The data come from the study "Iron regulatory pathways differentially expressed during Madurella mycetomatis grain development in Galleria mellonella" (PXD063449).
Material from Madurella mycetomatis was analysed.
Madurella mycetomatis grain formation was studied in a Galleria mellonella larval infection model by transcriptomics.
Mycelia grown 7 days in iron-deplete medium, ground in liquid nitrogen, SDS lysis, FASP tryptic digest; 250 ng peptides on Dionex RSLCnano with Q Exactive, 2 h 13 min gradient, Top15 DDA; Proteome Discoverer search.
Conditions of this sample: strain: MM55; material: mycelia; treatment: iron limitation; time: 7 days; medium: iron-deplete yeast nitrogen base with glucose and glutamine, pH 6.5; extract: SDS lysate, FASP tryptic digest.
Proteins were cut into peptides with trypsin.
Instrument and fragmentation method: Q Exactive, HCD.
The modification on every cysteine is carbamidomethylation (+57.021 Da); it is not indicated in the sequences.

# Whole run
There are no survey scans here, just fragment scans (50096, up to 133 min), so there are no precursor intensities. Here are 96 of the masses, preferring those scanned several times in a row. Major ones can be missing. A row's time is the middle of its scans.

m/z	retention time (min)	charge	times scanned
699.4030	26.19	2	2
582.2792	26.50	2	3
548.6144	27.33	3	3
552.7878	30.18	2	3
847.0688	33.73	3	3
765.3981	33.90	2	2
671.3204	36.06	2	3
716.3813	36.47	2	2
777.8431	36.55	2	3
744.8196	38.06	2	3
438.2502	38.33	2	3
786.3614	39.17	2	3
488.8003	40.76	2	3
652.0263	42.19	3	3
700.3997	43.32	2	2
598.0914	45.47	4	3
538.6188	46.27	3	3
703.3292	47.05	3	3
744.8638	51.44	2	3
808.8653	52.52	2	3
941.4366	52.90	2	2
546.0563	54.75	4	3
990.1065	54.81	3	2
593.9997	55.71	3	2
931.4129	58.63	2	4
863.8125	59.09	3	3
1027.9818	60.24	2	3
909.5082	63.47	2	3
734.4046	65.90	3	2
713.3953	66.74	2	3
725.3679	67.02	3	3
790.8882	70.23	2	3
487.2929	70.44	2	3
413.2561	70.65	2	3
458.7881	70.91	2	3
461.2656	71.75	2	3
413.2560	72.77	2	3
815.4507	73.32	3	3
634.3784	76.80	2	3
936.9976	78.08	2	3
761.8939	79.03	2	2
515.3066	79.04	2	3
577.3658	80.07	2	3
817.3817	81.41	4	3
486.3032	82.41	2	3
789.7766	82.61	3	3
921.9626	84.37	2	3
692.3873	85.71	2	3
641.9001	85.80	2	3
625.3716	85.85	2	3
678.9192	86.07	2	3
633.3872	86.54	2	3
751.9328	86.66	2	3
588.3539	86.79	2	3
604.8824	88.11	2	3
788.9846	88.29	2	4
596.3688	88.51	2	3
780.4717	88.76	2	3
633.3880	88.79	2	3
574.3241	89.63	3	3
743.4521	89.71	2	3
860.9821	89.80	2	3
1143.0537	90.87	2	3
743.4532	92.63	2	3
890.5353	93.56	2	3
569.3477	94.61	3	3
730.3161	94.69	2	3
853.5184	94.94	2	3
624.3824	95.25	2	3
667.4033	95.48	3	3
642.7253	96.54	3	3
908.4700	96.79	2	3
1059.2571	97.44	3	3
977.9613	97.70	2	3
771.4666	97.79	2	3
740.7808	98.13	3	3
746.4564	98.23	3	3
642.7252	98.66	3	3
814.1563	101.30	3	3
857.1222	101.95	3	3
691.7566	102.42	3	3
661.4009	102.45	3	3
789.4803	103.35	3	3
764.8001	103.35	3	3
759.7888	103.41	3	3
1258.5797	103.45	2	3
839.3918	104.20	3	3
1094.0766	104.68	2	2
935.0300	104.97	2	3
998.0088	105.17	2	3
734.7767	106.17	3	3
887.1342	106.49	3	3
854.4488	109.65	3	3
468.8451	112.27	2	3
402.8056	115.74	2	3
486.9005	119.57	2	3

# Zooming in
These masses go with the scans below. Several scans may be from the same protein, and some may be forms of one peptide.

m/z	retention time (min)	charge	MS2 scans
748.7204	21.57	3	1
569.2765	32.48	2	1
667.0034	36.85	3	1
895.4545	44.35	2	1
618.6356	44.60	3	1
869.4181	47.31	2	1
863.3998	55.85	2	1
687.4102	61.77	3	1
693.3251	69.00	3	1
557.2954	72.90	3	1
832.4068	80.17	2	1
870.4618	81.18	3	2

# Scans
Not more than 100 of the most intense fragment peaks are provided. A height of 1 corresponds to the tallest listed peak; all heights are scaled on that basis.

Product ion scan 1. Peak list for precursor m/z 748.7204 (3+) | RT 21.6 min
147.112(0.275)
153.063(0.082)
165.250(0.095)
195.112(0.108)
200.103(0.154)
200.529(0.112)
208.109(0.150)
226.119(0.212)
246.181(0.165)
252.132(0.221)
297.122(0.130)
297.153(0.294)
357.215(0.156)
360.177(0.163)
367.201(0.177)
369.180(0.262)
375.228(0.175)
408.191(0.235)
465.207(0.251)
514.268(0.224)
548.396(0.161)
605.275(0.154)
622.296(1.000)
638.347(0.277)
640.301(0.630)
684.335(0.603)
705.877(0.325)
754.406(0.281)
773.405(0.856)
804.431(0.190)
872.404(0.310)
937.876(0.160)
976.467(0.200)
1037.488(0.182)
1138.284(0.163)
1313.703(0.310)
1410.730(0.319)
Peaks accounted for:
m/z 622.296: b7-H2O
m/z 773.405: y7
m/z 640.301: b7
m/z 705.877: y13^2
m/z 1410.730: y13
m/z 1313.703: y12
m/z 297.153: b3
m/z 754.406: y14^2
m/z 638.347: int PPVESK
m/z 147.112: y1
m/z 465.207: b5-NH3
m/z 408.191: b4-NH3
m/z 226.119: b2
m/z 375.228: y3
m/z 246.181: y2
m/z 357.215: y3-H2O
m/z 200.103: int AQ
m/z 208.109: b2-H2O
m/z 195.112: int PP
First choice: QPAQGSAPPPPVESKPTAEEVK
ID confidence: 90%
Source protein: Protein LSM14 B-B (MMYC01_201981, A0A175WFB3)

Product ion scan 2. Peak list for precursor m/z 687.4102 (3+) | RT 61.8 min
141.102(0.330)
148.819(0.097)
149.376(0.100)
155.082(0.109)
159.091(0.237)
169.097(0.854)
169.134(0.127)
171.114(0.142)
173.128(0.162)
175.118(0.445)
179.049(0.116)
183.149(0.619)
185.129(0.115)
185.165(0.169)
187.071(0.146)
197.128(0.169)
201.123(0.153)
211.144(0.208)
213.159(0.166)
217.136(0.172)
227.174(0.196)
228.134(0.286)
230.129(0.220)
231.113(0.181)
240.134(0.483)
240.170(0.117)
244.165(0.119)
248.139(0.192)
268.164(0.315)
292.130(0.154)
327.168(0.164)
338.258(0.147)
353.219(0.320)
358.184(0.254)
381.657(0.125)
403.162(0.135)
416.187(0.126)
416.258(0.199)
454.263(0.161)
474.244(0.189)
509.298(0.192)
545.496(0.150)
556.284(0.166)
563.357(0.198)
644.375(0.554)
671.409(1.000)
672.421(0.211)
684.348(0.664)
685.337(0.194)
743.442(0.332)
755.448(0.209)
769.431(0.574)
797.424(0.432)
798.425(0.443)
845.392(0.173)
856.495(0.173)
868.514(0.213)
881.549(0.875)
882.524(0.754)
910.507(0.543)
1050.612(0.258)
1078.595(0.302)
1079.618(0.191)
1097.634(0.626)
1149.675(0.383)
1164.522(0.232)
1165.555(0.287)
Peaks accounted for:
m/z 671.409: y7
m/z 881.549: y9
m/z 684.348: b6
m/z 769.431: b15-H2O^2
m/z 910.507: b8
m/z 240.134: int PAA
m/z 798.425: b7 iso1
m/z 797.424: b7
m/z 743.442: y15-NH3^2
m/z 353.219: int LPAA
m/z 268.164: int PAV
m/z 1078.595: b10
m/z 1050.612: a10
m/z 358.184: b3
m/z 563.357: int PLPAAL
m/z 556.284: b5
m/z 327.168: int PTQ
m/z 454.263: int PAALT
m/z 201.123: y2-NH3
First choice: SNRPTQILPAVPLPAALTAK via the M+2 peak
ID confidence: 90%
Source protein: Protein LSM14 B-B (MMYC01_201981, A0A175WFB3)

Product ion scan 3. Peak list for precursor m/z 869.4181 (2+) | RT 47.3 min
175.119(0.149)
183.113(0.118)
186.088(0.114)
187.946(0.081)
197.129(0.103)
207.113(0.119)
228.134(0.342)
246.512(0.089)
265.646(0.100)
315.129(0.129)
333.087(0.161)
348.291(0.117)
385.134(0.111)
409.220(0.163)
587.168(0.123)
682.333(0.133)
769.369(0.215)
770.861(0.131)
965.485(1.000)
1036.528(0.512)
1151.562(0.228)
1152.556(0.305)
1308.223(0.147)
Peaks accounted for:
m/z 965.485: y8
m/z 1036.528: y9
m/z 228.134: b2
m/z 1152.556: y10 iso1
m/z 1151.562: y10
m/z 769.369: y6
m/z 409.220: y3
m/z 175.119: y1
m/z 682.333: y5
m/z 186.088: int NA
m/z 197.129: int PV
First choice: LNAGTEDAPVSCISFR via the M+1 peak
ID confidence: 99%
Source protein: WD repeat-containing protein 36 (MMYC01_203585, A0A175W9G0)

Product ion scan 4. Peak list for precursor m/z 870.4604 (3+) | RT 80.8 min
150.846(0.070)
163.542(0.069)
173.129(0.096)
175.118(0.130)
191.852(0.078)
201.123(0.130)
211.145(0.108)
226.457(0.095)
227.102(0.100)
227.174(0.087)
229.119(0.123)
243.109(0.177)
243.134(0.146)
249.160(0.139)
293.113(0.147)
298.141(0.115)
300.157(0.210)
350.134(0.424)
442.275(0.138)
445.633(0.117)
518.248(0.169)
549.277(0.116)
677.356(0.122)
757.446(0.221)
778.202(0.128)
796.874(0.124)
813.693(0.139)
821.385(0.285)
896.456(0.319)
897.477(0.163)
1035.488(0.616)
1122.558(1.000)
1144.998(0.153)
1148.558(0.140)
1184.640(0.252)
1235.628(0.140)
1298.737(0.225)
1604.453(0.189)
Peaks accounted for:
m/z 1122.558: y10
m/z 1035.488: b11
m/z 896.456: y8
m/z 821.385: b9
m/z 1184.640: y22^2
m/z 518.248: b11^2
m/z 1148.558: b12
m/z 1235.628: y11
m/z 175.118: y1
m/z 201.123: int DI-CO
m/z 229.119: int DI
m/z 549.277: y5
m/z 298.141: int PEA
m/z 211.145: int LP
m/z 227.102: int PE
m/z 227.174: int IL
First choice: LAGHAAANDVDILLLPEAYIGGYPR
ID confidence: 90%
Source protein: Bifunctional nitrilase/nitrile hydratase NIT4B (MMYC01_206963, A0A175W2N8)

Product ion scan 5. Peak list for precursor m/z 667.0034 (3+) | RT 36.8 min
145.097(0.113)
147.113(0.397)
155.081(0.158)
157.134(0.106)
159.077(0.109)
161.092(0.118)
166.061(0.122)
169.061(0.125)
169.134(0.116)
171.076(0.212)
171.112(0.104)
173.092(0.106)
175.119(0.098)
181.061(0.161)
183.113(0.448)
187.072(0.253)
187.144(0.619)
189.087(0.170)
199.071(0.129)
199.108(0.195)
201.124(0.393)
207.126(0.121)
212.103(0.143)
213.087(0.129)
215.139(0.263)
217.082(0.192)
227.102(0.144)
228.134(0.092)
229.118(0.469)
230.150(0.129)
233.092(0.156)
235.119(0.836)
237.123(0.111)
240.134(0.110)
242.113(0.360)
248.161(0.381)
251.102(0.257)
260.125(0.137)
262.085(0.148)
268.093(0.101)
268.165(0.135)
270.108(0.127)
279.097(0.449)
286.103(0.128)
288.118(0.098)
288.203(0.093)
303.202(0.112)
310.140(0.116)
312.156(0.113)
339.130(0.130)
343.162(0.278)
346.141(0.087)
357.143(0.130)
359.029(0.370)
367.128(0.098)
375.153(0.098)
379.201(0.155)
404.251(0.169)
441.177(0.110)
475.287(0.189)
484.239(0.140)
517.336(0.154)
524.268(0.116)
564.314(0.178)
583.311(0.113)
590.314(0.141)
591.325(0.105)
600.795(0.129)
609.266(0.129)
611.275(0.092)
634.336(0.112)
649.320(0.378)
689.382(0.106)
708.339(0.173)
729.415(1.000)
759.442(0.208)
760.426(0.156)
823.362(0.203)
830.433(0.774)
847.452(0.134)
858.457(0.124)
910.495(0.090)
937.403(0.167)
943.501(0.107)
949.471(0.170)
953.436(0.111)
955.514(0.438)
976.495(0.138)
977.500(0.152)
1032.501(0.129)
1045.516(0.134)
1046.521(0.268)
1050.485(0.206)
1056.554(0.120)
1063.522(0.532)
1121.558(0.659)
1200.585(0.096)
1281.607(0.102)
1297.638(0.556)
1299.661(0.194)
Peaks accounted for:
m/z 1297.638: y12
m/z 1063.522: y10
m/z 229.118: b2
m/z 147.113: y1
m/z 201.124: a2
m/z 248.161: y2
m/z 649.320: y12^2
m/z 242.113: int TSA-H2O
m/z 343.162: int DNL
m/z 475.287: y4
m/z 760.426: y7
m/z 977.500: y9 iso1
m/z 590.314: y5
m/z 976.495: y9
m/z 260.125: int TSA
m/z 847.452: y8
m/z 1045.516: y10-H2O
m/z 230.150: y2-H2O
m/z 609.266: int PHSESA
m/z 600.795: y11^2
m/z 270.108: int ESA-H2O
m/z 312.156: b3-H2O
m/z 689.382: y6
m/z 375.153: int DTSA
m/z 288.118: int ESA
m/z 1200.585: y11
First choice: LDTSATIPHSESAVDNLTK
ID confidence: 99%
Source protein: Protein LSM14 B-B (MMYC01_201981, A0A175WFB3)
Probable second peptide in the scan: YDTPEPDLTGVK, charge 2, m/z 667.83; its peaks: b2 279.097, y3 303.202, y4 404.251, y5 517.336, y7 729.415, y8 858.457, y9 955.514, y10 1056.554

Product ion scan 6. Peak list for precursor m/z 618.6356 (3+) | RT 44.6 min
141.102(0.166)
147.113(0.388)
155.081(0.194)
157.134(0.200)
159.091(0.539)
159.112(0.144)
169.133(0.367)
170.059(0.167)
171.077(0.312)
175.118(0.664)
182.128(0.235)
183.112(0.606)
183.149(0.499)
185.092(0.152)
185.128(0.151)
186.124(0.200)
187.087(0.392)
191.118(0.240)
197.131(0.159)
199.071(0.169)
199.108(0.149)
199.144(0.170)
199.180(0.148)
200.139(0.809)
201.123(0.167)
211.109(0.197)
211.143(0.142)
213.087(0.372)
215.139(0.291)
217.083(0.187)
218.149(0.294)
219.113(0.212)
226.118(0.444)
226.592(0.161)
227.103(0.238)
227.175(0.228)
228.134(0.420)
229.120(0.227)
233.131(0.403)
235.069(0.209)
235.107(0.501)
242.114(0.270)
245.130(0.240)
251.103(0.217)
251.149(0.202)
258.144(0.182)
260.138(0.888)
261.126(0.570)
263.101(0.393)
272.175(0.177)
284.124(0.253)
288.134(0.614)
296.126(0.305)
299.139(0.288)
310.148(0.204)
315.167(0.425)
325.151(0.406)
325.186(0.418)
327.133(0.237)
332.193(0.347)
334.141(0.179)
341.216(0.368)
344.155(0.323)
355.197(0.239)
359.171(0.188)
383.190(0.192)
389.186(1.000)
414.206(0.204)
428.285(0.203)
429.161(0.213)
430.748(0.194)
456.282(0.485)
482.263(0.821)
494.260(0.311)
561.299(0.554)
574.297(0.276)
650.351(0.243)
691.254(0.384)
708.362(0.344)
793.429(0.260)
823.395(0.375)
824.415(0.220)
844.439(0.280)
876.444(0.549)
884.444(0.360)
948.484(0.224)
Peaks accounted for:
m/z 200.139: y2-H2O
m/z 561.299: y6
m/z 456.282: b4
m/z 315.167: y3-NH3
m/z 147.113: y1
m/z 823.395: y8
m/z 884.444: b8
m/z 332.193: y3
m/z 708.362: y7
m/z 218.149: y2
m/z 650.351: b6-H2O
m/z 428.285: a4
m/z 201.123: y2-NH3
m/z 211.143: b2-NH3
First choice: KVEVPDTDFDFASANAK
ID confidence: 90%
Source protein: Protein LSM14 B-B (MMYC01_201981, A0A175WFB3)

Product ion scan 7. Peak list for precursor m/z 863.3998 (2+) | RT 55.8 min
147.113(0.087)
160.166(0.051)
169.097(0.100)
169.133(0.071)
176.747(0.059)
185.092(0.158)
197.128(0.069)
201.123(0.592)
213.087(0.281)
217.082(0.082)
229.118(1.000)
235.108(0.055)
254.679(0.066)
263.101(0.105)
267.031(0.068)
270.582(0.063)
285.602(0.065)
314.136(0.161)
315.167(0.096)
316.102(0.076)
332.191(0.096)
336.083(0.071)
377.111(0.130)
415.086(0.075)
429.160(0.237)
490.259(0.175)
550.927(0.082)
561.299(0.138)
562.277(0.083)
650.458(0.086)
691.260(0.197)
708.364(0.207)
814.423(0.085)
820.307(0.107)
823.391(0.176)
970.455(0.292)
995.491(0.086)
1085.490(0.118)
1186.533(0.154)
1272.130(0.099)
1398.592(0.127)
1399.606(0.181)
Against scan 6, this peptide measures about 128.10 Da lighter. The peaks in common include scan 6's y1, y3, y6, y7 and y8.
Peaks accounted for:
m/z 229.118: b2
m/z 201.123: a2
m/z 970.455: y9
m/z 213.087: int PD
m/z 429.160: int PDTD
m/z 708.364: y7
m/z 1399.606: y13 iso1
m/z 823.391: y8
m/z 490.259: y5
m/z 314.136: int PDT
m/z 185.092: int PD-CO
m/z 1186.533: y11
m/z 561.299: y6
m/z 1398.592: y13
m/z 1085.490: y10
m/z 263.101: int DF
m/z 332.191: y3
m/z 315.167: y3-NH3
m/z 147.113: y1
m/z 217.082: int DT
m/z 169.133: int VP-CO
m/z 197.128: int VP
m/z 235.108: int DF-CO
First choice: VEVPDTDFDFASANAK
ID confidence: 99%
Source protein: Protein LSM14 B-B (MMYC01_201981, A0A175WFB3)

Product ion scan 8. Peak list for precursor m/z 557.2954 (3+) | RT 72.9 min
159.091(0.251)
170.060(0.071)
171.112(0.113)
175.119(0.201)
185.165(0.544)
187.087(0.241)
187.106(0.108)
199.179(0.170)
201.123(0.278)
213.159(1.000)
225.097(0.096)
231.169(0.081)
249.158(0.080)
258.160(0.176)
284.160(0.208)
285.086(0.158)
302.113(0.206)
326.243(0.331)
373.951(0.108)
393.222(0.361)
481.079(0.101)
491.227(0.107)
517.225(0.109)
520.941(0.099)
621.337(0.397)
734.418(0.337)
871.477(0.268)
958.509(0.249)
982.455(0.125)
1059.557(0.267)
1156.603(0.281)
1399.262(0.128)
Peaks accounted for:
m/z 621.337: y5
m/z 393.222: y3
m/z 734.418: y6
m/z 1156.603: y10
m/z 871.477: y7
m/z 1059.557: y9
m/z 159.091: imm. W
m/z 958.509: y8
m/z 175.119: y1
m/z 258.160: a2
m/z 491.227: y4-NH3
First choice: VWDLPTSHLIDAFR
ID confidence: 99%
Source protein: WD repeat-containing protein 36 (MMYC01_203585, A0A175W9G0)

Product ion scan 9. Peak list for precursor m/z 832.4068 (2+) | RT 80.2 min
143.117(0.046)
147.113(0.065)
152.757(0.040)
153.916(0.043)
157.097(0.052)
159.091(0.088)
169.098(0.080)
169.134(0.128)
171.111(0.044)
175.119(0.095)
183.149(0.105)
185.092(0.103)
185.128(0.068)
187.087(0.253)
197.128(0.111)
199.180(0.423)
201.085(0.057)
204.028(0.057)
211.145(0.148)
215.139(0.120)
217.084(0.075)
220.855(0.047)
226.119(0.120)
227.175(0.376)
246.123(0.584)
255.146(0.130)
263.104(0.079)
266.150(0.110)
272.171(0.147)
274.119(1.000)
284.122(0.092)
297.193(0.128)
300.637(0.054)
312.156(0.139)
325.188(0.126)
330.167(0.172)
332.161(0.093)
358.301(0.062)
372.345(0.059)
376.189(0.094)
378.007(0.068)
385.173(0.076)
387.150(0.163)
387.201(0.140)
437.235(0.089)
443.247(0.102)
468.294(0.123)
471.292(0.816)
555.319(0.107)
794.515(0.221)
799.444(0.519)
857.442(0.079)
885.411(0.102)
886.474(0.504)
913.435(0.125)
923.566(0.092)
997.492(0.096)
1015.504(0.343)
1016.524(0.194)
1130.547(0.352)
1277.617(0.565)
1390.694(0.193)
Peaks accounted for:
m/z 274.119: b2
m/z 246.123: a2
m/z 1277.617: y11
m/z 799.444: y7
m/z 886.474: y8
m/z 1130.547: y10
m/z 1015.504: y9
m/z 1390.694: y12
m/z 272.171: y2
m/z 387.201: b3
m/z 255.146: y2-NH3
m/z 169.134: int PV-CO
m/z 468.294: y4
m/z 197.128: int PV
m/z 555.319: y5
m/z 185.092: int SP
m/z 997.492: y9-H2O
m/z 175.119: y1
m/z 376.189: int IFD
m/z 332.161: int SPF
m/z 159.091: imm. W
m/z 263.104: int FD
m/z 157.097: int SP-CO
First choice: SWIFDESPFSPVPR
ID confidence: 99%
Source protein: WD repeat-containing protein 36 (MMYC01_203585, A0A175W9G0)

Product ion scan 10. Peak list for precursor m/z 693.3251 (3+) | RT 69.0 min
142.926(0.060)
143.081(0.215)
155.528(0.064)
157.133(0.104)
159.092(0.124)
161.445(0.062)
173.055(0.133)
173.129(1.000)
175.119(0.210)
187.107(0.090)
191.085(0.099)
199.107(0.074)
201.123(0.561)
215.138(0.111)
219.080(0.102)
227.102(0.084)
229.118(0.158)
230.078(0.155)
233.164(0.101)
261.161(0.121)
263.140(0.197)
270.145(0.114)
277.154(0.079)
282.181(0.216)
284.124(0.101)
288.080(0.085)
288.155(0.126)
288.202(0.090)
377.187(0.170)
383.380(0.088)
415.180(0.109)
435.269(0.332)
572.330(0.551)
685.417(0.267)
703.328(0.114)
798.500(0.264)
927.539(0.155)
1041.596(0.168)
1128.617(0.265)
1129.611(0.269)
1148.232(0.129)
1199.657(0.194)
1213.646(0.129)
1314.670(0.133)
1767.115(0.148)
Peaks accounted for:
m/z 173.129: a2
m/z 201.123: b2
m/z 572.330: y4
m/z 435.269: y3
m/z 1129.611: y9 iso1
m/z 685.417: y5
m/z 1128.617: y9
m/z 798.500: y6
m/z 175.119: y1
m/z 1199.657: y10
m/z 1041.596: y8
m/z 230.078: int GDG
m/z 927.539: y7
m/z 1314.670: y11
m/z 173.055: int GD
m/z 288.155: b3
m/z 261.161: int FI
m/z 270.145: b3-H2O
m/z 219.080: int SM
m/z 233.164: int FI-CO
m/z 191.085: int SM-CO
m/z 288.202: y2
m/z 288.080: int DGD
First choice: SLSMGDGDDASNELLHFIR via the M+1 peak
ID confidence: 99%
Source protein: WD repeat-containing protein 36 (MMYC01_203585, A0A175W9G0)

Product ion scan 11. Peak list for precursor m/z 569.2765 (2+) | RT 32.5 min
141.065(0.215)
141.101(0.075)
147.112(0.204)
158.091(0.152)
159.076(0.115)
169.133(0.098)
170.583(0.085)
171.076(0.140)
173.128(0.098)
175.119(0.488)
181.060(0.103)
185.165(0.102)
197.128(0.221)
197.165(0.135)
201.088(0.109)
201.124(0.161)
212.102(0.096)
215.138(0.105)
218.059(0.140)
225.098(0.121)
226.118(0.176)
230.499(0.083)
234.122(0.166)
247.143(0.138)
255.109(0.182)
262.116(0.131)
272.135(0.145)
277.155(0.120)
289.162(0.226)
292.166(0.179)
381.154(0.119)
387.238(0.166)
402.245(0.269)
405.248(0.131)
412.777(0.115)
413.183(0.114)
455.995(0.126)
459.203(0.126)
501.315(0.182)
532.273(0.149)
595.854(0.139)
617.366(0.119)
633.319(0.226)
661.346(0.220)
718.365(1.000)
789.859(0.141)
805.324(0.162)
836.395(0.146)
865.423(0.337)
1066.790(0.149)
Peaks accounted for:
m/z 718.365: y7
m/z 175.119: y1
m/z 402.245: y4
m/z 289.162: y3
m/z 661.346: y6
m/z 141.065: b2-H2O
m/z 255.109: b3-H2O
m/z 501.315: y5
m/z 234.122: int NF-CO
m/z 158.091: y1-NH3
m/z 272.135: y3-NH3
m/z 218.059: int GC
m/z 262.116: int NF
m/z 459.203: b5-H2O
m/z 159.076: b2
First choice: GTNFGCVIGGR
ID confidence: 99%
Source protein: Bifunctional nitrilase/nitrile hydratase NIT4B (MMYC01_206963, A0A175W2N8)

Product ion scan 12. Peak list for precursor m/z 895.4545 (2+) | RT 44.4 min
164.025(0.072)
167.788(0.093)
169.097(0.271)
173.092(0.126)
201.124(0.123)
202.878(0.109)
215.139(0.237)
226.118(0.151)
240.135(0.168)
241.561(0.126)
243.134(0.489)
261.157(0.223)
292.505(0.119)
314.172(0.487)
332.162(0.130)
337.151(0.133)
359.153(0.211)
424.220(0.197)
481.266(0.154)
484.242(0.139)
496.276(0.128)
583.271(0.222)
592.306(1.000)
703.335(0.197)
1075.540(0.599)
Peaks accounted for:
m/z 592.306: y5
m/z 1075.540: y10
m/z 243.134: b2
m/z 314.172: b3
m/z 169.097: int PA
m/z 215.139: a2
m/z 261.157: y2
m/z 583.271: b6-H2O
m/z 703.335: y6-H2O
m/z 424.220: y3
m/z 484.242: int PASVE
m/z 332.162: int PAY
m/z 173.092: int AT
First choice: LEAATDIPASVEPAYNK via the M+1 peak
ID confidence: 90%
Source protein: Protein LSM14 B-B (MMYC01_201981, A0A175WFB3)

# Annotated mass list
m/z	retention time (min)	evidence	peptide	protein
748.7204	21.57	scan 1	QPAQGSAPPPPVESKPTAEEVK	Protein LSM14 B-B (A0A175WFB3)
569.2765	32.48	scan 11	GTNFGCVIGGR	Bifunctional nitrilase/nitrile hydratase NIT4B (A0A175W2N8)
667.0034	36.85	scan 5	LDTSATIPHSESAVDNLTK	Protein LSM14 B-B (A0A175WFB3)
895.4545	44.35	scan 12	LEAATDIPASVEPAYNK via the M+1 peak	Protein LSM14 B-B (A0A175WFB3)
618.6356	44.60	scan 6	KVEVPDTDFDFASANAK	Protein LSM14 B-B (A0A175WFB3)
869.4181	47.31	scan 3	LNAGTEDAPVSCISFR via the M+1 peak	WD repeat-containing protein 36 (A0A175W9G0)
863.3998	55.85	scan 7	VEVPDTDFDFASANAK	Protein LSM14 B-B (A0A175WFB3)
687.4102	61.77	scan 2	SNRPTQILPAVPLPAALTAK via the M+2 peak	Protein LSM14 B-B (A0A175WFB3)
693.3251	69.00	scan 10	SLSMGDGDDASNELLHFIR via the M+1 peak	WD repeat-containing protein 36 (A0A175W9G0)
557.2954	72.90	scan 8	VWDLPTSHLIDAFR	WD repeat-containing protein 36 (A0A175W9G0)
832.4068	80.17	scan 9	SWIFDESPFSPVPR	WD repeat-containing protein 36 (A0A175W9G0)
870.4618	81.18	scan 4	LAGHAAANDVDILLLPEAYIGGYPR	Bifunctional nitrilase/nitrile hydratase NIT4B (A0A175W2N8)

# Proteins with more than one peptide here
- Scans 1, 2, 5, 6, 7 and 12: 6 peptides of Protein LSM14 B-B (MMYC01_201981, A0A175WFB3). These scans cover residues 143-164, 190-209, 252-270, 298-314 and 341-357 of its 444 residues.
- Scans 3, 8, 9 and 10: 4 peptides of WD repeat-containing protein 36 (MMYC01_203585, A0A175W9G0). These scans cover residues 265-280, 361-374, 731-744 and 956-974 of its 1047 residues.
- Scans 4 and 11: 2 peptides of Bifunctional nitrilase/nitrile hydratase NIT4B (MMYC01_206963, A0A175W2N8). These scans cover residues 29-64 of its 452 residues.